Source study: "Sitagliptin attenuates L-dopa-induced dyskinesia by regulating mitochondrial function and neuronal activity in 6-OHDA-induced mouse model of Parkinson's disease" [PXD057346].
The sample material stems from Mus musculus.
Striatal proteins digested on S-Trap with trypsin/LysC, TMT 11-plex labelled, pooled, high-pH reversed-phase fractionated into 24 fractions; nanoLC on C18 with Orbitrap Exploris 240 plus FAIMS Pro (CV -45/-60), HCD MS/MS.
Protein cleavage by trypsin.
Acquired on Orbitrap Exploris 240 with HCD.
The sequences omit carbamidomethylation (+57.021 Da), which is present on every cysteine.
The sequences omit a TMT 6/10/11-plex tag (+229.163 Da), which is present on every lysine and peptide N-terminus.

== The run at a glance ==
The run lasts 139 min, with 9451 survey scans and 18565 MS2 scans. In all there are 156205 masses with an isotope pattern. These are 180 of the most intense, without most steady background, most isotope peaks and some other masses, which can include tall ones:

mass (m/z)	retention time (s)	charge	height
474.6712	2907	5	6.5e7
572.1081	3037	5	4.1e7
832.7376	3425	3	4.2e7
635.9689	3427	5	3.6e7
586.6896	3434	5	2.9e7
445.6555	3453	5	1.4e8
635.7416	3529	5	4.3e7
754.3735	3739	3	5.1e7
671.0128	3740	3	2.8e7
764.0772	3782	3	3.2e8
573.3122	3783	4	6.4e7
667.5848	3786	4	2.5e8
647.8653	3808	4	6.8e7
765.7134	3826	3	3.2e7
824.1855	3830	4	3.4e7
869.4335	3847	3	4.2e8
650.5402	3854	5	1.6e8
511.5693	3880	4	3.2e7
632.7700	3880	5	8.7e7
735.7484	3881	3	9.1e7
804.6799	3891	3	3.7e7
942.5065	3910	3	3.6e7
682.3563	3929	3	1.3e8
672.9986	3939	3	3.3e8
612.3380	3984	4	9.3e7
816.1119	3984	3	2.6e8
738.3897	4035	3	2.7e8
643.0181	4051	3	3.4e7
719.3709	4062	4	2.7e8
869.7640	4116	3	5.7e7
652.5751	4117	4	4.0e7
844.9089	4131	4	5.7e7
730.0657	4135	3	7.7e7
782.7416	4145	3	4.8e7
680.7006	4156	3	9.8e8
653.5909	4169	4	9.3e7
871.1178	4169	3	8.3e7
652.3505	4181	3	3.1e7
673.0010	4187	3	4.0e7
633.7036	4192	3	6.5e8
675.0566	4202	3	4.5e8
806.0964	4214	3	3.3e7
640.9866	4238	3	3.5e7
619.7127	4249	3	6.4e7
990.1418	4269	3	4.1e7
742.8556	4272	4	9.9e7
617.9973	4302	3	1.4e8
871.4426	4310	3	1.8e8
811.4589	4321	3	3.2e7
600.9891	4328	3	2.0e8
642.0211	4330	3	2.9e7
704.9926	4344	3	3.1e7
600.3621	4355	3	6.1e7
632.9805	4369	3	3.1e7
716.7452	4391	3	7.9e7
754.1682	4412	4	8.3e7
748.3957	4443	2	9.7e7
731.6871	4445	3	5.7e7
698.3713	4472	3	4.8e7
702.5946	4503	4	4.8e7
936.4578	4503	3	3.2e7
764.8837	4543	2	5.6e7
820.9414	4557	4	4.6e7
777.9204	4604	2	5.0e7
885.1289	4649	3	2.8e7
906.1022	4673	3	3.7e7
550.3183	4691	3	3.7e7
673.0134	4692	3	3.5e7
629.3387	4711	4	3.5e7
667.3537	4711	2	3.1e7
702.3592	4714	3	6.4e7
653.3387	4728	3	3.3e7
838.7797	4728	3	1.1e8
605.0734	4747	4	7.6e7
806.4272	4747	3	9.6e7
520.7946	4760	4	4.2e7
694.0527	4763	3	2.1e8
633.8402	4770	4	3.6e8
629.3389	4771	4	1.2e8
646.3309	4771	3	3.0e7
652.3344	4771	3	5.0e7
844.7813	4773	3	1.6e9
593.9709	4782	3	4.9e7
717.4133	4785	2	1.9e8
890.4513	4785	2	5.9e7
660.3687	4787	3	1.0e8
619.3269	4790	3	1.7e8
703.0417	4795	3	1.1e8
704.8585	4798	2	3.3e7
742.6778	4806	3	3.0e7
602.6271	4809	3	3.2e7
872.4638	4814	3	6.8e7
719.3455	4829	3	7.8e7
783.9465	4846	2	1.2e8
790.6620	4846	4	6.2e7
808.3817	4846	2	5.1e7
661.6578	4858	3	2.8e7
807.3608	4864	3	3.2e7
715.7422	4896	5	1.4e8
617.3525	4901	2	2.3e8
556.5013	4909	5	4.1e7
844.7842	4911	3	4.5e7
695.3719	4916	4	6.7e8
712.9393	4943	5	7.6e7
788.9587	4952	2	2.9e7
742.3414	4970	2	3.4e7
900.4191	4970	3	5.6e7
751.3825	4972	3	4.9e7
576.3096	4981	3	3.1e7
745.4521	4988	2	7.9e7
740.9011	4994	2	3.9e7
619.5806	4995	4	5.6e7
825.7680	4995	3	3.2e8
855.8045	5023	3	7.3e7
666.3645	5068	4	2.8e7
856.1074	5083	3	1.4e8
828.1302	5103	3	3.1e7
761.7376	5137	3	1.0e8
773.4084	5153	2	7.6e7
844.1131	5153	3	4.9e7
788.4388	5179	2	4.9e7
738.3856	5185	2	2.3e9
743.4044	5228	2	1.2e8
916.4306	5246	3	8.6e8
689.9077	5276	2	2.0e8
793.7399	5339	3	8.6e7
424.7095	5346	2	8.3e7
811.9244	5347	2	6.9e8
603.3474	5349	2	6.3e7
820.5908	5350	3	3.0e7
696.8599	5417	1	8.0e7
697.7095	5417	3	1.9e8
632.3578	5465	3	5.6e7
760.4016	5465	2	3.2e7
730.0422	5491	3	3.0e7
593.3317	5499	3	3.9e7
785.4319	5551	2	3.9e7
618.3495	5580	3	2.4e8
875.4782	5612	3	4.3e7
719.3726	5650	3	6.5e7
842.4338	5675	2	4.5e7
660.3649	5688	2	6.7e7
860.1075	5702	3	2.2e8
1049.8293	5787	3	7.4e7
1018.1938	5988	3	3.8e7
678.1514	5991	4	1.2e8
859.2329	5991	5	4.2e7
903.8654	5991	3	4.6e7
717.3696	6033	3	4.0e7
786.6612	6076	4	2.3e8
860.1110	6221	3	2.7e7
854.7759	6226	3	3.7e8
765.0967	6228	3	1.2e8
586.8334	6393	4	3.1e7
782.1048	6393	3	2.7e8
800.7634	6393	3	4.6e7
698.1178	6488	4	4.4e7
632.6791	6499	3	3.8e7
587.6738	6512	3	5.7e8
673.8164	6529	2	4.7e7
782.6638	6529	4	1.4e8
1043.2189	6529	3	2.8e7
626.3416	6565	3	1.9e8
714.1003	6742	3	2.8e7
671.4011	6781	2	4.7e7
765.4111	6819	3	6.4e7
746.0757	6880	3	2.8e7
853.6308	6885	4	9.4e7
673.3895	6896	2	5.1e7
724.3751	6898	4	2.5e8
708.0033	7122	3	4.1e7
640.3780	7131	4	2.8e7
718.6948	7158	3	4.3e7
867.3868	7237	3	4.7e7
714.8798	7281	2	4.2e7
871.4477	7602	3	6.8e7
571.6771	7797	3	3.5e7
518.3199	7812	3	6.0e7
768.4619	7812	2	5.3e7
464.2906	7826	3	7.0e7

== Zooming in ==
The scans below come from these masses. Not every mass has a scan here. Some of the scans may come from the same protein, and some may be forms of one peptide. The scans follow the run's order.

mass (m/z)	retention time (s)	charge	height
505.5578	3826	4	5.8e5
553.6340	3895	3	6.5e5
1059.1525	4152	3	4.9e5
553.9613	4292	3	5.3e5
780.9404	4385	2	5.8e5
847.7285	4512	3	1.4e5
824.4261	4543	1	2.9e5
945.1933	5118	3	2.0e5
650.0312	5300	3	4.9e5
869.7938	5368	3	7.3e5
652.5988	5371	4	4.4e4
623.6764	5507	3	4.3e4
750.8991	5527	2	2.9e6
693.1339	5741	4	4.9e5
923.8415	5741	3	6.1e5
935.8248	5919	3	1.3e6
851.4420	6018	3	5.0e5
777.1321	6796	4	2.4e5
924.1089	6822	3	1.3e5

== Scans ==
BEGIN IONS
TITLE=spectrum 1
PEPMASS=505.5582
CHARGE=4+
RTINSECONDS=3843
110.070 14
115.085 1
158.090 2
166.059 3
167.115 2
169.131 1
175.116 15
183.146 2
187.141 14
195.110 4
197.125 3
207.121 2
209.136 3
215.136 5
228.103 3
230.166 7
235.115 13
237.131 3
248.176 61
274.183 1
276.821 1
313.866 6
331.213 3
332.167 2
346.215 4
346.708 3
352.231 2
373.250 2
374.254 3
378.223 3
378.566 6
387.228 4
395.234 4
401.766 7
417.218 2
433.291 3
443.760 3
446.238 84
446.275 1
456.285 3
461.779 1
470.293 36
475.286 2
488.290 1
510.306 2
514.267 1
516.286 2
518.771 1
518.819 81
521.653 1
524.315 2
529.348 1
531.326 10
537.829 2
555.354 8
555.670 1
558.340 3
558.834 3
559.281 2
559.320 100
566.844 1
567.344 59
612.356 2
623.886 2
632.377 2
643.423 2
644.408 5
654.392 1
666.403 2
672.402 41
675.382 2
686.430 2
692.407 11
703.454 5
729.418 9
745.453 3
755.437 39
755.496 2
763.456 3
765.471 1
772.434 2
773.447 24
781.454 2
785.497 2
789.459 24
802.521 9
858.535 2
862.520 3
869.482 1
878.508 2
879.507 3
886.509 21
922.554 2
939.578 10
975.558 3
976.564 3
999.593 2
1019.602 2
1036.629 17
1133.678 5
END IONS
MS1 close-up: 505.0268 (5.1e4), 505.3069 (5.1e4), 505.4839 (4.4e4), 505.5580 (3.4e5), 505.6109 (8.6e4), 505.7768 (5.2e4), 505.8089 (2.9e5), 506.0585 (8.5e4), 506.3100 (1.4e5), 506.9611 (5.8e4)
Peak identities: -
Top hit: unidentified

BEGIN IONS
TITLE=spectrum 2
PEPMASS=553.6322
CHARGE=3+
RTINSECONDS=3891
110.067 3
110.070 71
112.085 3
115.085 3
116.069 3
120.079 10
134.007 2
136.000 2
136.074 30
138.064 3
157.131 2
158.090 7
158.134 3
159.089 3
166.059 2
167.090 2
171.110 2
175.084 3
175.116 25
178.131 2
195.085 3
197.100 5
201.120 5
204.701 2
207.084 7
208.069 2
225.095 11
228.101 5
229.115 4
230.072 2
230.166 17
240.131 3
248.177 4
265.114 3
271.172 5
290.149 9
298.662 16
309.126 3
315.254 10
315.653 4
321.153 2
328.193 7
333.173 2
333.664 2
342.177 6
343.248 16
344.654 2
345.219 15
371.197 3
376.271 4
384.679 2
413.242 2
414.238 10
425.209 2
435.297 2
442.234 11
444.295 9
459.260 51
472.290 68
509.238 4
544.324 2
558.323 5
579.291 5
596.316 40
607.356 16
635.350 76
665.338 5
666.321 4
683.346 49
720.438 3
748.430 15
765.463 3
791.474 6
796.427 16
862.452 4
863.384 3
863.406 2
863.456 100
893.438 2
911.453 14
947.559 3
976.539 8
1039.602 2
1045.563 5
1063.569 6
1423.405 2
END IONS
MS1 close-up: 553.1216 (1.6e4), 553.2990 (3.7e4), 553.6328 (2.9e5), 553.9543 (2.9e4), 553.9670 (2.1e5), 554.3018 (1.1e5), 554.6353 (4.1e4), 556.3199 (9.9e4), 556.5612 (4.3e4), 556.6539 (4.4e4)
Peak identities:
110.070  imm(H)
112.085  imm(R-NH3)
136.074  imm(Y)
158.090  y1-NH3
171.110  GL internal
175.116  y1
197.100  SH-CO internal
201.120  LS internal
207.084  SH-H2O internal
225.095  SH internal
229.115  LD internal
230.166  cleaved tag
271.172  y2-NH3
290.149  y5-NH3^2
298.662  y5^2
309.126  HNG internal
315.254  a1
328.193  y3-NH3
333.173  y6-H2O^2
333.664  y6-NH3^2
342.177  y6^2
343.248  b1
345.219  y3
442.234  y4-NH3
444.295  a2
459.260  y4
472.290  b2
579.291  y5-NH3
596.316  y5
607.356  a3
635.350  b3
665.338  y6-H2O
666.321  y6-NH3
683.346  y6
720.438  a4
748.430  b4
796.427  y7
863.456  b5
893.438  y8-H2O
911.453  y8
976.539  b6
1045.563  b7-H2O
1063.569  b7
Top hit: IEYLDLSHNGLR
Conf.: 0.99
Could also be: none
Source protein: Nischarin (Nisch, Q80TM9)

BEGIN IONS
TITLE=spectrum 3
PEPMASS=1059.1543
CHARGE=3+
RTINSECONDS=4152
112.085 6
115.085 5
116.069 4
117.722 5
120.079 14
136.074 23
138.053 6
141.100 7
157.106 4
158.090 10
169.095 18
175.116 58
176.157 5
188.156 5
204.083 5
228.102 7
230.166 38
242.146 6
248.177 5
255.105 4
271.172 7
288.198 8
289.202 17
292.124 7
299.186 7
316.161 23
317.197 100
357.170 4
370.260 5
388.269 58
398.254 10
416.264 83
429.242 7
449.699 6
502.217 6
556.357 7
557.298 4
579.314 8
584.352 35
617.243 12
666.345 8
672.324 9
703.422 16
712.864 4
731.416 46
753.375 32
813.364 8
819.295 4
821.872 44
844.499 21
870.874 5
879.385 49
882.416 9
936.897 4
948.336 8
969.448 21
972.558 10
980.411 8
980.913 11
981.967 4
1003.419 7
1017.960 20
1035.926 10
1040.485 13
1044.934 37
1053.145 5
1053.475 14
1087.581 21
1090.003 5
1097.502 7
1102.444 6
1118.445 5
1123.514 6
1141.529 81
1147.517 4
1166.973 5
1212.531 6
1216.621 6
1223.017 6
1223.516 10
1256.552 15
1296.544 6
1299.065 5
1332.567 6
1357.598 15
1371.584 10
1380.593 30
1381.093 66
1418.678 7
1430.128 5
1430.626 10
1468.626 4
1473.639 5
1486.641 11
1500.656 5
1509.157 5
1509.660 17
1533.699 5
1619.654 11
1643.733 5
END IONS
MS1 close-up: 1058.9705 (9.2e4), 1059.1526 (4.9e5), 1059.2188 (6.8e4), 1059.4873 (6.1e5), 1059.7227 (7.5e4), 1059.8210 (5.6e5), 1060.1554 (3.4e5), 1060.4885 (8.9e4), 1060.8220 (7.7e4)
Peak identities:
112.085  imm(R-NH3)
120.079  imm(F)
136.074  imm(Y)
141.100  PA-CO internal
157.106  y1-H2O
158.090  y1-NH3
169.095  PA internal
175.116  y1
230.166  cleaved tag
242.146  LQ internal
271.172  y2-NH3
288.198  y2
289.202  a1
292.124  YQ internal
316.161  PAF internal
317.197  b1
357.170  LQD internal
388.269  a2
398.254  b2-H2O
416.264  b2
429.242  PAFL internal
502.217  DRET internal
556.357  a4
557.298  PAFLQ internal
579.314  y4
584.352  b4
666.345  y5
672.324  PAFLQD internal
703.422  a5
731.416  b5
753.375  y6
813.364  y14-NH3^2
821.872  y14^2
844.499  b6
870.874  y15-NH3^2
879.385  y15^2
882.416  y7
936.897  y16^2
969.448  y8
972.558  b7
980.411  y17^2
980.913  y17^2 13C
1017.960  b16^2
1035.926  y18-H2O^2
1040.485  y9
1044.934  y18^2
1053.145  parent-H2O^3
1053.475  parent-NH3^3
1087.581  b8
1102.444  y19^2
1123.514  y10-H2O
1141.529  y10
1147.517  b19^2
1216.621  b9
1223.017  y21^2
1223.516  y21^2 13C
1256.552  y11
1296.544  y22^2
1299.065  b22^2
1357.598  y12
1371.584  y24-H2O^2
1380.593  b23^2
1381.093  b23^2 13C
1418.678  b11
1430.128  y25^2
1430.626  y25^2 13C
1468.626  y13-H2O
1486.641  y13
1533.699  b12
Top hit: SVPAFLQDESDDRETDTASESSYQLR
Conf.: 0.99
Could also be: none
Source protein: Synaptotagmin-like protein 2 (Sytl2, Q99N50)

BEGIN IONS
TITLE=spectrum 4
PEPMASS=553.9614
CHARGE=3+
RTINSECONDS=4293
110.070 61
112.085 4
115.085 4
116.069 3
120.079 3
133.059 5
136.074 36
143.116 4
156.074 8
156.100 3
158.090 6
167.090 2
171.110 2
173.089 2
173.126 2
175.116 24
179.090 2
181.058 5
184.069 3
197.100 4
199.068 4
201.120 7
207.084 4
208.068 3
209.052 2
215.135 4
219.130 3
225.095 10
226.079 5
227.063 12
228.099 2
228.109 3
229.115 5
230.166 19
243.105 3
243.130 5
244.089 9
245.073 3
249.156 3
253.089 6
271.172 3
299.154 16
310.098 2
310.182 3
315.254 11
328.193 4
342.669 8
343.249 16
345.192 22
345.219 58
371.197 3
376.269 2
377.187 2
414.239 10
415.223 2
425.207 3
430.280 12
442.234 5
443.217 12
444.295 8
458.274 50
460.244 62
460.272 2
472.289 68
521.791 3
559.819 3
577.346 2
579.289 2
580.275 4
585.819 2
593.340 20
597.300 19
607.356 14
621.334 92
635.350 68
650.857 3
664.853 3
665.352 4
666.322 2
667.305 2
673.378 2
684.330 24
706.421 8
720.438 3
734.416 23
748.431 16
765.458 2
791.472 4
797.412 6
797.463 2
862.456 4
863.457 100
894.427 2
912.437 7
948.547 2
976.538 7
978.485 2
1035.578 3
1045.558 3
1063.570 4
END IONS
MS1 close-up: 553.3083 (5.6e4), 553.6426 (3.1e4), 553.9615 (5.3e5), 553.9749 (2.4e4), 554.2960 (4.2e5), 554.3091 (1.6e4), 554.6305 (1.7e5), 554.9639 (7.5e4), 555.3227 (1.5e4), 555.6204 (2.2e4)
Against scan 2, the neutral mass is about 0.99 Da heavier. Recurring here: that scan's b2, b3, b4, b5, b6, b7, y1 and y3. Shifted by that mass, divided by the ion's charge: that scan's y4 to 460.244, y5 to 597.300, y5^2 to 299.154, y6 to 684.330, y6^2 to 342.669.
Peak identities:
110.070  imm(H)
112.085  imm(R-NH3)
136.074  imm(Y)
143.116  GL-CO internal
158.090  y1-NH3
171.110  GL internal
173.126  LS-CO internal
175.116  y1
197.100  SH-CO internal
201.120  LS internal
207.084  SH-H2O internal
225.095  SH internal
229.115  LD internal
230.166  cleaved tag
253.089  HN[+0.9840] internal
271.172  y2-NH3
299.154  y5^2
315.254  a1
328.193  y3-NH3
342.669  y6^2
343.249  b1
345.219  y3
442.234  y4-H2O
443.217  y4-NH3
444.295  a2
460.244  y4
472.289  b2
580.275  y5-NH3
597.300  y5
607.356  a3
635.350  b3
666.322  y6-H2O
667.305  y6-NH3
684.330  y6
720.438  a4
748.431  b4
797.412  y7
863.457  b5
894.427  y8-H2O
912.437  y8
948.547  a6
976.538  b6
1035.578  a7
1045.558  b7-H2O
1063.570  b7
Top hit: IEYLDLSHN[+0.9840]GLR
Conf.: 0.99
Could also be: none
Source protein: Nischarin (Nisch, Q80TM9)

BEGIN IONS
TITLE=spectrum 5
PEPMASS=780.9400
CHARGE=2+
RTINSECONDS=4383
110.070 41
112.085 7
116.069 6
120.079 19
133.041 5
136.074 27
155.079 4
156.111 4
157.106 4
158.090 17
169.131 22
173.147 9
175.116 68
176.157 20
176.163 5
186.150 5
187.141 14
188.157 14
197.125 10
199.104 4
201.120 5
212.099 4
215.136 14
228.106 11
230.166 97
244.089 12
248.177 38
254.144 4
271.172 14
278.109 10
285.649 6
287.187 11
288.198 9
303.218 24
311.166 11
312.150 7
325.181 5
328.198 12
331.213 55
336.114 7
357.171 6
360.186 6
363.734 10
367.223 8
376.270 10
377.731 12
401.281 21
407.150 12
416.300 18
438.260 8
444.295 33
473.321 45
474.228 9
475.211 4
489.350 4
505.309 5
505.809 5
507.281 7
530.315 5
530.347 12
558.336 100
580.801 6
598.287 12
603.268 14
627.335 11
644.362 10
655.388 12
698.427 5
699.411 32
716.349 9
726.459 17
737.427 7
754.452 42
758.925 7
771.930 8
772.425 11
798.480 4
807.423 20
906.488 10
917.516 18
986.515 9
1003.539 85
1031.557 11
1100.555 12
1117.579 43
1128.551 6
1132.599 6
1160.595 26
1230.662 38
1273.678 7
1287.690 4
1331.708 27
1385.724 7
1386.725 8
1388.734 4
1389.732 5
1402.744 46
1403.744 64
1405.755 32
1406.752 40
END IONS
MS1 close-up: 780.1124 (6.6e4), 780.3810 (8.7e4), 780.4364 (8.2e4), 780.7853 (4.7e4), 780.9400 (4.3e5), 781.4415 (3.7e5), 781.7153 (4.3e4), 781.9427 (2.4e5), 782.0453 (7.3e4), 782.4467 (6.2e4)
Peak identities:
112.085  imm(R-NH3)
136.074  imm(Y)
157.106  y1-H2O
158.090  y1-NH3
169.131  PV-CO internal
175.116  y1
197.125  PV internal
212.099  NP internal
230.166  cleaved tag
244.089  NE internal
271.172  y2-NH3
278.109  YN internal
288.198  y2
303.218  a1
311.166  NPV internal
325.181  LNP internal
331.213  b1
357.171  NEI internal
360.186  PVY internal
401.281  y3
407.150  YNE internal
416.300  a2
444.295  b2
474.228  NPVY internal
558.336  b3
603.268  PVYNE internal
627.335  y5-NH3
644.362  y5
655.388  b4
716.349  PVYNEI internal
726.459  a5
737.427  b5-NH3
754.452  b5
771.930  parent-H2O^2
772.425  parent-NH3^2
807.423  y6
906.488  y7
917.516  b6
986.515  y8-NH3
1003.539  y8
1031.557  b7
1100.555  y9-NH3
1117.579  y9
1132.599  a8
1160.595  b8
1230.662  y10
1273.678  b9
Top hit: TLNPVYNEILR
Conf.: 0.99
Could also be: none
Source protein: Synaptotagmin-like protein 2 (Sytl2, Q99N50)

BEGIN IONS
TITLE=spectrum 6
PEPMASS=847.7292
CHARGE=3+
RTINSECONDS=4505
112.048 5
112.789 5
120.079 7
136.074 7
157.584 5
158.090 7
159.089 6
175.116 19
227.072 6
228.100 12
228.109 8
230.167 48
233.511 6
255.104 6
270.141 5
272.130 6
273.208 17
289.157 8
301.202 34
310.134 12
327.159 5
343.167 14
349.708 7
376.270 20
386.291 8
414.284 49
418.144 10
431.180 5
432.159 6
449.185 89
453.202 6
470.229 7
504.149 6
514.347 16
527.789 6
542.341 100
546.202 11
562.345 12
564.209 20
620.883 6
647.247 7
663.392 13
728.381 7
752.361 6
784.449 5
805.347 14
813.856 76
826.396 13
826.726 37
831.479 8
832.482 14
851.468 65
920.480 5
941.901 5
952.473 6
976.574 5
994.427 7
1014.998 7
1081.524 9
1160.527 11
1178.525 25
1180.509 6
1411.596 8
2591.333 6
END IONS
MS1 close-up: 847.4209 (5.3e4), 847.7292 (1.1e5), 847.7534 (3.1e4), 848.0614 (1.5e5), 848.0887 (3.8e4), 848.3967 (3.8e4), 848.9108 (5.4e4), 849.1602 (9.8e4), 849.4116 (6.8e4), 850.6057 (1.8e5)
Peak identities:
120.079  imm(F)
136.074  imm(Y)
158.090  y1-NH3
175.116  y1
230.167  cleaved tag
272.130  y2-NH3
273.208  a1
289.157  y2
301.202  b1
310.134  PPD internal
386.291  a2
414.284  b2
432.159  y3-NH3
449.185  y3
470.229  DPTR internal
514.347  a3
542.341  b3
546.202  y4-H2O
564.209  y4
647.247  y5-CH4SO
826.396  parent-CH4SO^3
851.468  b6
994.427  y8-CH4SO
Top hit: ALQPPDPTRDYFSLM[+15.9949]N[+0.9840]CNR
Conf.: 0.85
Could also be: none
Source protein: Iron-sulfur cluster co-chaperone protein HscB (Hscb, Q8K3A0)

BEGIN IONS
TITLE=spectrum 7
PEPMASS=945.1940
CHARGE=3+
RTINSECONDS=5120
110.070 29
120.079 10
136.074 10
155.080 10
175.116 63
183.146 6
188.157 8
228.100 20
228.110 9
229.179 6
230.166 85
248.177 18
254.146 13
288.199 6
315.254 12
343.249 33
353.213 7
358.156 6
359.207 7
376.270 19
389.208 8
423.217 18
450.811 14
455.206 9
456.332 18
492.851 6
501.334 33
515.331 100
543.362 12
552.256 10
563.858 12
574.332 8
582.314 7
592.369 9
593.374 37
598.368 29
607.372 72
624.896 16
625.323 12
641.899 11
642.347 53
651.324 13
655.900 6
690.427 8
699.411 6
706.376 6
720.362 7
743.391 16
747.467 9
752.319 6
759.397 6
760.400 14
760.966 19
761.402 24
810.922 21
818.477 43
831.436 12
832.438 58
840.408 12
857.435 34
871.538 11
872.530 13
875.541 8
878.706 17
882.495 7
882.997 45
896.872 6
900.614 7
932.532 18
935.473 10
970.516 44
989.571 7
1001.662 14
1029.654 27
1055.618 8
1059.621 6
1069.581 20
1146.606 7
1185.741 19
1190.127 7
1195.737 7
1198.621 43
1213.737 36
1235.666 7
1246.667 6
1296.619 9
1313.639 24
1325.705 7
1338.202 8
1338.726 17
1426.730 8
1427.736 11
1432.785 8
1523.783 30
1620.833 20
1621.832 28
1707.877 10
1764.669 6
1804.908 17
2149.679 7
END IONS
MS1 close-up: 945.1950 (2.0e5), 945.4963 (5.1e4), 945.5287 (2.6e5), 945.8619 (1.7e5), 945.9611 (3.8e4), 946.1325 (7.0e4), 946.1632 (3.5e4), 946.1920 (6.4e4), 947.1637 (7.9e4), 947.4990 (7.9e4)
Peak identities:
155.080  PG internal
175.116  y1
230.166  cleaved tag
254.146  PGV internal
315.254  a1
343.249  b1
353.213  PGVV internal
358.156  IDE internal
389.208  y3
423.217  PPID internal
450.811  b4^2
455.206  PIDE internal
456.332  b2
515.331  b5^2
543.362  b3
552.256  PPIDE internal
563.858  b6^2
574.332  SKE internal
598.368  b7-H2O^2
607.372  b7^2
625.323  y6-NH3
642.347  y6
651.324  PPIDEV internal
655.900  b8^2
743.391  y7
760.966  b10^2
810.922  y15^2
818.477  b11^2
840.408  y8-NH3
857.435  y8
882.997  b12^2
900.614  b4
932.532  b13^2
970.516  y9
1001.662  a5
1029.654  b5
1069.581  y10
1185.741  a7
1195.737  b7-H2O
1198.621  y11
1213.737  b7
1296.619  y12-NH3
1313.639  y12
1426.730  y13
1427.736  y13 13C
1523.783  y14
1620.833  y15
1621.832  y15 13C
1707.877  y16
1804.908  y17
Top hit: LLSKEPSPPIDEVINTPGVVDR
Conf.: 0.99
Could also be: none
Source protein: Importin subunit alpha-7 (Kpna6, O35345)

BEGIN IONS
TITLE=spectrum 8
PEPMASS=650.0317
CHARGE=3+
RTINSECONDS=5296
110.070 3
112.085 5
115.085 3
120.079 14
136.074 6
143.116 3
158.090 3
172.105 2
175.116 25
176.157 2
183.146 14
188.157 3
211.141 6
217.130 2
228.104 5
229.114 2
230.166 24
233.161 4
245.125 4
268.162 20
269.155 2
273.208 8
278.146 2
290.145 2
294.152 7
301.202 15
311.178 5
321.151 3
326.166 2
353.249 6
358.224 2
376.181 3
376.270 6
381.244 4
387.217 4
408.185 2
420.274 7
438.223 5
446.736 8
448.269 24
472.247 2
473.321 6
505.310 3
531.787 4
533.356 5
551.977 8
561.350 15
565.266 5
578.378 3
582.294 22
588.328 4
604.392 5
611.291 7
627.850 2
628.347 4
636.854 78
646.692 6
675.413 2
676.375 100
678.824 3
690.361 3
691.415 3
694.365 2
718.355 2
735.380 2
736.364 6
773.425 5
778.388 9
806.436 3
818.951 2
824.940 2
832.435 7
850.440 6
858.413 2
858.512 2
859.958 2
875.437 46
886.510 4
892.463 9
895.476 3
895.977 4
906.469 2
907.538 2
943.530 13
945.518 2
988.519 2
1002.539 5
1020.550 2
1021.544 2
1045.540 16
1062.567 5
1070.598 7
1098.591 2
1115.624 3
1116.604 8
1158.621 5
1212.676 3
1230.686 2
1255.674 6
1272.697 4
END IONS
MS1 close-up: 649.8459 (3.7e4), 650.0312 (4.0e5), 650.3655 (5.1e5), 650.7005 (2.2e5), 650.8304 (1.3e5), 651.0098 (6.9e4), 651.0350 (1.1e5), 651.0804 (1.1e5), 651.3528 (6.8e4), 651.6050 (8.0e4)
Peak identities:
112.085  imm(R-NH3)
120.079  imm(F)
136.074  imm(Y)
158.090  y1-NH3
175.116  y1
183.146  PL-CO internal
211.141  PL internal
217.130  PF-CO internal
229.114  ID internal
230.166  cleaved tag
245.125  PF internal
268.162  PLG internal
273.208  a1
301.202  b1
311.178  PGR internal
321.151  y2-NH3
326.166  IDP internal
376.181  FID internal
381.244  PLGL internal
408.185  PFY internal
420.274  a2
438.223  y7-NH3^2
446.736  y7^2
448.269  b2
531.787  y9^2
533.356  a3
561.350  b3
565.266  y4-NH3
582.294  y4
588.328  y10^2
628.347  y11-NH3^2
636.854  y11^2
676.375  b4
694.365  y12^2
718.355  PGRPFY internal
773.425  b5
778.388  y6-NH3
858.512  a6
875.437  y7-NH3
886.510  b6
892.463  y7
943.530  b7
988.519  y8-NH3
1045.540  y9-NH3
1062.567  y9
1158.621  y10-NH3
1255.674  y11-NH3
1272.697  y11
Top hit: AFIDPLGLPGRPFYR
Conf.: 0.99
Could also be: none
Source protein: Glutamate carboxypeptidase 2 (Folh1, O35409)

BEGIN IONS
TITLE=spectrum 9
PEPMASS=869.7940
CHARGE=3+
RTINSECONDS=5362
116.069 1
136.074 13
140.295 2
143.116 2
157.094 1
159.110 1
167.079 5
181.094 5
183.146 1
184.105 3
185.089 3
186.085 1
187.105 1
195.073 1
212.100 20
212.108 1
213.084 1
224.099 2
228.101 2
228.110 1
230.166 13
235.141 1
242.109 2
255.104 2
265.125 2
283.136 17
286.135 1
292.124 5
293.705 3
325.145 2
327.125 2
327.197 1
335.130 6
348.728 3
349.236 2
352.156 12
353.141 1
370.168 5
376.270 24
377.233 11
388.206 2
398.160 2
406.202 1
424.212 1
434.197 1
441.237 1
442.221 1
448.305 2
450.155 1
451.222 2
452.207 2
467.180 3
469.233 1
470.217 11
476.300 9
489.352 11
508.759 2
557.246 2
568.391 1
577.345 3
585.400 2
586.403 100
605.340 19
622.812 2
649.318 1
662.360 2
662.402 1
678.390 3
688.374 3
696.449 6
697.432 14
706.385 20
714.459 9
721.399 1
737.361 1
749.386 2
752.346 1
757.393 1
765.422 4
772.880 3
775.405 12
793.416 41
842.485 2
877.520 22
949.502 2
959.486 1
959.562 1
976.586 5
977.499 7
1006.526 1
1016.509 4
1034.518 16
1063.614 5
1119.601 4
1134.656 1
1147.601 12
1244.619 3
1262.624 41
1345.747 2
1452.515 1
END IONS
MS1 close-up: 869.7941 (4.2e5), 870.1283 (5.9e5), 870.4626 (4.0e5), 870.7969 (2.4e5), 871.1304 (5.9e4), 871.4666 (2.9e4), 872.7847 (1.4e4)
Peak identities:
136.074  imm(Y)
157.094  SP-CO internal
159.110  SV-CO internal
167.079  SP-H2O internal
184.105  PN-CO internal
185.089  SP internal
186.085  NA internal
187.105  SV internal
212.100  PN internal
213.084  DP internal
224.099  PSG-H2O internal
230.166  cleaved tag
242.109  PSG internal
283.136  PNA internal
286.135  TSP internal
292.124  YQ internal
293.705  y3^2
327.125  DPN internal
349.236  a1
370.168  PNAS internal
376.270  y1
377.233  b1
398.160  DPNA internal
448.305  a2
469.233  PNASV internal
470.217  PSGLD internal
476.300  b2
489.352  y2
568.391  y3-H2O
577.345  a3
586.403  y3
605.340  b3
678.390  a4
688.374  b4-H2O
696.449  y4-H2O
697.432  y4-NH3
706.385  b4
714.459  y4
765.422  a5
775.405  b5-H2O
793.416  b5
877.520  y5
949.502  a7
959.486  b7-H2O
959.562  y6-NH3
976.586  y6
977.499  b7
1006.526  a8
1016.509  b8-H2O
1034.518  b8
1063.614  y7
1119.601  a9
1134.656  y8
1147.601  b9
1244.619  b10-H2O
1262.624  b10
1345.747  y10
Top hit: FVETSPSGLDPNASVYQPLK
Conf.: 0.99
Could also be: none
Source protein: Macoilin (Maco1, Q7TQE6)

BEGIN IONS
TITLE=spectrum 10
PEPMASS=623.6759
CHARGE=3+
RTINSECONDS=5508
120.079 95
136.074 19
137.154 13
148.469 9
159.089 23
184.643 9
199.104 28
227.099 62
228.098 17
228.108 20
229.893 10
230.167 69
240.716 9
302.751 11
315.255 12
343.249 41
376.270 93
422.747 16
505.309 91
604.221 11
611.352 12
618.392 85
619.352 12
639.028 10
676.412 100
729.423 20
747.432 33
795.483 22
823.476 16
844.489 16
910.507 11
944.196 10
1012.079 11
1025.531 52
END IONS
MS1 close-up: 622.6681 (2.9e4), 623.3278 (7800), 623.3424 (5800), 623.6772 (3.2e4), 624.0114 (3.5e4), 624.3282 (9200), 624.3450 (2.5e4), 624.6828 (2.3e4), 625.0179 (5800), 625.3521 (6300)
Peak identities:
120.079  imm(F)
136.074  imm(Y)
199.104  PE-CO internal
227.099  PE internal
230.167  cleaved tag
315.255  a1
343.249  b1
376.270  y1
422.747  y5^2
505.309  y2
618.392  y3
676.412  b4
729.423  y4-H2O
747.432  y4
795.483  a5
823.476  b5
844.489  y5
910.507  b6
1025.531  b7
Top hit: IYLGFSDPEIEK
Conf.: 0.99
Could also be: none
Source protein: Centrosomal protein of 164 kDa (Cep164, A0A1L1SSA4)

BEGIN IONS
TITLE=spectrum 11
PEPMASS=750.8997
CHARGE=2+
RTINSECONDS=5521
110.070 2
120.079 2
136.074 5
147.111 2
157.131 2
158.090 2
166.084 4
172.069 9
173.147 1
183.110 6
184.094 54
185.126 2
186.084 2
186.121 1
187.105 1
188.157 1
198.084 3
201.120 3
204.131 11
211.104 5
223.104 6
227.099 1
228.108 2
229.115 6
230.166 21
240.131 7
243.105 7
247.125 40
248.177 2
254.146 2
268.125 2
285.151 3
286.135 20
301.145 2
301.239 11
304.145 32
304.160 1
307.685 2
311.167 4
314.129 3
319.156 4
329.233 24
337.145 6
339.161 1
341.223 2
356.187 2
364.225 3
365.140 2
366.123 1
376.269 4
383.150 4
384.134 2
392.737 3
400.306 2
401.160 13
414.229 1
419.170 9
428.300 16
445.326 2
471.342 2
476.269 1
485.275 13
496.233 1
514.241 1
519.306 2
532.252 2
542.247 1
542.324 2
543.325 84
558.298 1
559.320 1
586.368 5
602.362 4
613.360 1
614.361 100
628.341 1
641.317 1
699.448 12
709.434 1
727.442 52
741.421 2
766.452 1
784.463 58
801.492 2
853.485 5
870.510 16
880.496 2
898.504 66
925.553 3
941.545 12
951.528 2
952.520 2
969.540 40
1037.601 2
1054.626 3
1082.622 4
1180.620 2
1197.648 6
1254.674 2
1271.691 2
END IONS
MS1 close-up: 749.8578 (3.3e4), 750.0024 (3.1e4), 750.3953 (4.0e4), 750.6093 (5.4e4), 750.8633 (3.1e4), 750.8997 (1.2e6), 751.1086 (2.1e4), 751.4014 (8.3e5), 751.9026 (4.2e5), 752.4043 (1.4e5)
Peak identities: -
Top hit: no reliable match

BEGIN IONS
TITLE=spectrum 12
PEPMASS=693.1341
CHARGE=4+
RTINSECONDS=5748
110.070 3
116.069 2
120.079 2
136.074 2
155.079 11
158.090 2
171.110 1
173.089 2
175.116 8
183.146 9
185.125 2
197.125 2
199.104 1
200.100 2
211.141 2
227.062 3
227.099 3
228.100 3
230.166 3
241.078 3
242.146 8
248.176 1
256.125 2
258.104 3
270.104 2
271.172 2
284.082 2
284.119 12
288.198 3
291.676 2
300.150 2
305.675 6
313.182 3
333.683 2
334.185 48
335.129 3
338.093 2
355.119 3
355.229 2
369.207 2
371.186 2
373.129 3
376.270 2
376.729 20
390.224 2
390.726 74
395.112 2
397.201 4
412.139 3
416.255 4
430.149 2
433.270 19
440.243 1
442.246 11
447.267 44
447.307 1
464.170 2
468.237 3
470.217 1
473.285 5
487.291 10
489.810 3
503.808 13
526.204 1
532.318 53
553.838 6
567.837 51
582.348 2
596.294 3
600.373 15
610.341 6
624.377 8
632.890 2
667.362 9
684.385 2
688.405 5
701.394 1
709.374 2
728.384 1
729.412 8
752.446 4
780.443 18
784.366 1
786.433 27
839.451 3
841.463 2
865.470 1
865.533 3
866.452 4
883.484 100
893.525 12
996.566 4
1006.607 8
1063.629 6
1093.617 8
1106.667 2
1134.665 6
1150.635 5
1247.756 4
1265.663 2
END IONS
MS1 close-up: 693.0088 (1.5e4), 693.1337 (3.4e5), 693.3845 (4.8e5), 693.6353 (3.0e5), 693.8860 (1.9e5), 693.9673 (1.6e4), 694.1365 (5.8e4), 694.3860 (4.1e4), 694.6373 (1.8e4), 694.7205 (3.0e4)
Peak identities:
110.070  imm(H)
155.079  GP internal
158.090  y1-NH3
171.110  GL internal
173.089  AT internal
175.116  y1
183.146  PL-CO internal
185.125  AL internal
200.100  AQ internal
211.141  PL internal
230.166  cleaved tag
242.146  LQ internal
258.104  QE internal
270.104  DGP internal
271.172  y2-NH3
284.119  PGE internal
288.198  y2
300.150  GEL internal
305.675  b4^2
313.182  ALQ internal
334.185  b5^2
355.119  QED-H2O internal
355.229  ILGA internal
371.186  LQE internal
373.129  QED internal
390.726  b6^2
397.201  LPGE internal
416.255  y3
430.149  QEDG internal
442.246  y8^2
447.267  b7^2
468.237  PGELA internal
473.285  b3
487.291  y4
503.808  b8^2
532.318  b9^2
567.837  b10^2
582.348  a4
596.294  PGELAQ internal
600.373  y5
610.341  b4
624.377  b11^2
667.362  b5
688.405  b12^2
729.412  y6
752.446  a6
780.443  b6
786.433  y7
865.470  y8-H2O
865.533  a7
866.452  y8-NH3
883.484  y8
893.525  b7
996.566  y9
1006.607  b8
1063.629  b9
1093.617  y10
1106.667  a10
1134.665  b10
1150.635  y11
1247.756  b11
1265.663  y12
Top hit: AATHGLILGALQEDGPLPGELAQLR
Conf.: 0.99
Could also be: none
Source protein: RUS family member 1 (Rusf1, A0A0R4J0B5)

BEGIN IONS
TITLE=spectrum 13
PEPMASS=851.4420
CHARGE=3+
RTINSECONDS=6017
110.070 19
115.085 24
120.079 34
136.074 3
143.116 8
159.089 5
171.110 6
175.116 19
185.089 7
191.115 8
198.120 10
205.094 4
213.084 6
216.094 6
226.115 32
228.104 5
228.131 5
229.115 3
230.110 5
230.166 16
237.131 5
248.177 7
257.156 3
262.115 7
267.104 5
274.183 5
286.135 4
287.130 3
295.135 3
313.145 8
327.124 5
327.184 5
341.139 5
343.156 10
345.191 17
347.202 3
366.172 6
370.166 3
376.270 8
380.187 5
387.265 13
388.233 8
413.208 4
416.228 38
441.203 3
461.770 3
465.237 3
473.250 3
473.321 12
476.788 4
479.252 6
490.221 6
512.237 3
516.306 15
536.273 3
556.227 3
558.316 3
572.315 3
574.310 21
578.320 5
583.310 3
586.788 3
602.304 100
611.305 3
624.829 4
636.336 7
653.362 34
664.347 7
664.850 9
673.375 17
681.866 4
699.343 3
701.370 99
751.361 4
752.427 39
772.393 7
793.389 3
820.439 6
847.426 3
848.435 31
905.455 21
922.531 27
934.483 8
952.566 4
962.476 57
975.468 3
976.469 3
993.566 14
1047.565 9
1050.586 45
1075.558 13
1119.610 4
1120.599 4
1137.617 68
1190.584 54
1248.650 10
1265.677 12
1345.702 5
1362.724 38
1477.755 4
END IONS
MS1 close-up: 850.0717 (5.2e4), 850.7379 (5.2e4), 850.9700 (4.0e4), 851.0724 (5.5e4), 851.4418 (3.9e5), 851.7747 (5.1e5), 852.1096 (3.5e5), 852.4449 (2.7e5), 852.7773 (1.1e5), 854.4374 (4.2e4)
Peak identities:
110.070  imm(H)
120.079  imm(F)
143.116  GI-CO internal
159.089  imm(W)
171.110  GI internal
175.116  y1
185.089  DP-CO internal
198.120  PQ-CO internal
205.094  FG internal
213.084  DP internal
216.094  QS internal
226.115  PQ internal
228.131  GGI internal
229.115  ID internal
230.166  cleaved tag
237.131  VH internal
257.156  y2-NH3
262.115  FGG internal
267.104  HE internal
274.183  y2
286.135  GID internal
287.130  SGAA internal
295.135  PQS-H2O internal
313.145  PQS internal
327.184  y5^2
341.139  DPQ internal
343.156  GGID internal
345.191  b1
366.172  VHE internal
370.166  PQSG internal
380.187  HEI internal
387.265  y3
388.233  a2
416.228  b2
441.203  PQSGA internal
461.770  y8^2
465.237  VVHE internal
479.252  VHEI internal
512.237  PQSGAA internal
516.306  y4
574.310  a3
602.304  b3
624.829  y12-NH3^2
636.336  y5-NH3
653.362  y5
673.375  a4
681.866  y13^2
701.370  b4
752.427  y6
820.439  a5
848.435  b5
905.455  b6
922.531  y8
934.483  a7
962.476  b7
993.566  y9
1047.565  a8
1050.586  y10
1075.558  b8
1119.610  y11-H2O
1120.599  y11-NH3
1137.617  y11
1190.584  b9
1248.650  y12-NH3
1265.677  y12
1345.702  y13-NH3
1362.724  y13
1477.755  y14
Top hit: DAWVFGGIDPQSGAAVVHEIVR
Conf.: 0.99
Could also be: none
Source protein: Glutamate carboxypeptidase 2 (Folh1, O35409)

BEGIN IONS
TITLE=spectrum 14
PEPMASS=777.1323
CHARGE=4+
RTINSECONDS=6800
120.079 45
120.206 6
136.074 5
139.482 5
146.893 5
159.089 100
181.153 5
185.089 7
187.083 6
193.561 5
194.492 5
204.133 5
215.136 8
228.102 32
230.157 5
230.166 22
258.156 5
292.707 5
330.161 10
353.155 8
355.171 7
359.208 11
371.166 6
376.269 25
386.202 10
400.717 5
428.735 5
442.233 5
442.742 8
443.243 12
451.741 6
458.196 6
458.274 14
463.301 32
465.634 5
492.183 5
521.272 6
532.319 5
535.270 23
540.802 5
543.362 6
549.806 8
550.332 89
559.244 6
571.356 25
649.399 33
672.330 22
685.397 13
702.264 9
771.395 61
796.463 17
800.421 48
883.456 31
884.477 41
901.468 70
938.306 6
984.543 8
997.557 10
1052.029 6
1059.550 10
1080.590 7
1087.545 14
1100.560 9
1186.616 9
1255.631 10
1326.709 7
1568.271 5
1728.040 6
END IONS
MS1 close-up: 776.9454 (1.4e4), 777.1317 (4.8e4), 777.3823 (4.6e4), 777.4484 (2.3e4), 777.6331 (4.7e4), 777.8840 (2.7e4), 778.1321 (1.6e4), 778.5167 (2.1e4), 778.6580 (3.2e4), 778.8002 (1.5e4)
Peak identities:
120.079  imm(F)
159.089  imm(W)
185.089  PS internal
230.166  cleaved tag
353.155  PSW-H2O internal
359.208  b1
371.166  PSW internal
376.269  y1
458.196  PSWS internal
458.274  b2
463.301  y2
532.319  y3-H2O
543.362  a3
550.332  y3
571.356  b3
649.399  y4
685.397  b4
702.264  PSWSED internal
796.463  y5
800.421  b5
883.456  b6-H2O
901.468  b6
984.543  y7
1059.550  a7
1087.545  b7
1186.616  b8
1255.631  b9-H2O
Top hit: EVLNDTWVSFPSWSEDSTFVSSK
Conf.: 0.99
Could also be: none
Source protein: Paired amphipathic helix protein Sin3a (Sin3a, Q60520) (or a close relative)

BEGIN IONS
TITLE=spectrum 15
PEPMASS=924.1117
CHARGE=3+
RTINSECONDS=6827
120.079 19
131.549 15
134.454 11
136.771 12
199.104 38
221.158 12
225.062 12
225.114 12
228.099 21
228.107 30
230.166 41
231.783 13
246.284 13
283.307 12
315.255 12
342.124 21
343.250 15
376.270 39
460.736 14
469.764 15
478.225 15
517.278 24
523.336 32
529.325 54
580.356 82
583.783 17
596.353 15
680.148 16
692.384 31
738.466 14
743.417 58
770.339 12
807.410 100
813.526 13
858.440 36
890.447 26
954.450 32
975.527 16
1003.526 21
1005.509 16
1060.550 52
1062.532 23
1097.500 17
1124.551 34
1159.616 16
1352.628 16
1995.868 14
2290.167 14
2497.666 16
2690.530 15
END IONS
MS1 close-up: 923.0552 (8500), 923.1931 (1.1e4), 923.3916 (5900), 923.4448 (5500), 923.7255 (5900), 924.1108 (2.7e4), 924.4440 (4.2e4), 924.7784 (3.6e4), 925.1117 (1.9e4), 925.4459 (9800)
Peak identities:
120.079  imm(F)
230.166  cleaved tag
315.255  a1
342.124  PED internal
343.250  b1
376.270  y1
523.336  y2
529.325  b2
580.356  y3
692.384  b3
743.417  y4
807.410  b4
858.440  y5
890.447  b5-CH4SO
954.450  b5
1003.526  b6-CH4SO
1005.509  y6
1060.550  b7-CH4SO
1062.532  y7
1124.551  b7
1159.616  b8-CH4SO
Top hit: LWYDM[+15.9949]LGVPEDGSGFDYGFK
Conf.: 0.99
Could also be: none
Source protein: Transcription initiation factor TFIID subunit 1 (Taf1, Q80UV9)

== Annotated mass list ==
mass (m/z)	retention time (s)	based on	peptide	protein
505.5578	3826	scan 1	not assigned	-
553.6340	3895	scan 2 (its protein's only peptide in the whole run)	IEYLDLSHNGLR	Nisch (rests on one peptide)
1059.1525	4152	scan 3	SVPAFLQDESDDRETDTASESSYQLR	Sytl2
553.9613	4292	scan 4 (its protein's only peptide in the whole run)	IEYLDLSHN[+0.9840]GLR	Nisch (rests on one peptide)
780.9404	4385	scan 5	TLNPVYNEILR	Sytl2
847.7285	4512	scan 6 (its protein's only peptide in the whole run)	ALQPPDPTRDYFSLM[+15.9949]N[+0.9840]CNR	Hscb (rests on one peptide)
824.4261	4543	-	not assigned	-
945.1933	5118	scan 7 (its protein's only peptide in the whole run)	LLSKEPSPPIDEVINTPGVVDR	Kpna6 (rests on one peptide)
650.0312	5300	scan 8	AFIDPLGLPGRPFYR	Folh1
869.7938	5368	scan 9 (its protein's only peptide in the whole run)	FVETSPSGLDPNASVYQPLK	Maco1 (rests on one peptide)
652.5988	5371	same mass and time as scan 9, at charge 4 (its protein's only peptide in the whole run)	FVETSPSGLDPNASVYQPLK	Maco1 (rests on one peptide)
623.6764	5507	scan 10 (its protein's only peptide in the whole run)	IYLGFSDPEIEK	Cep164 (rests on one peptide)
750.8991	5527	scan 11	not assigned	-
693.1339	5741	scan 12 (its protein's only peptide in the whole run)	AATHGLILGALQEDGPLPGELAQLR	Rusf1 (rests on one peptide)
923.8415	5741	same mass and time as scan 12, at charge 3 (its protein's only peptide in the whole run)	AATHGLILGALQEDGPLPGELAQLR	Rusf1 (rests on one peptide)
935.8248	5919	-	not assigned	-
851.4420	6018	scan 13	DAWVFGGIDPQSGAAVVHEIVR	Folh1
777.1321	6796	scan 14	EVLNDTWVSFPSWSEDSTFVSSK	Sin3a (or a close relative)
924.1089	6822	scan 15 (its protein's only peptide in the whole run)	LWYDM[+15.9949]LGVPEDGSGFDYGFK	Taf1 (rests on one peptide)

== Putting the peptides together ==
- Scans 3 and 5: 2 peptides of Synaptotagmin-like protein 2 (Sytl2, Q99N50). These scans cover residues 578-603 and 707-717 of its 950 residues.
- Scans 8 and 13: 2 peptides of Glutamate carboxypeptidase 2 (Folh1, O35409). These scans cover residues 381-402 and 676-690 of its 752 residues.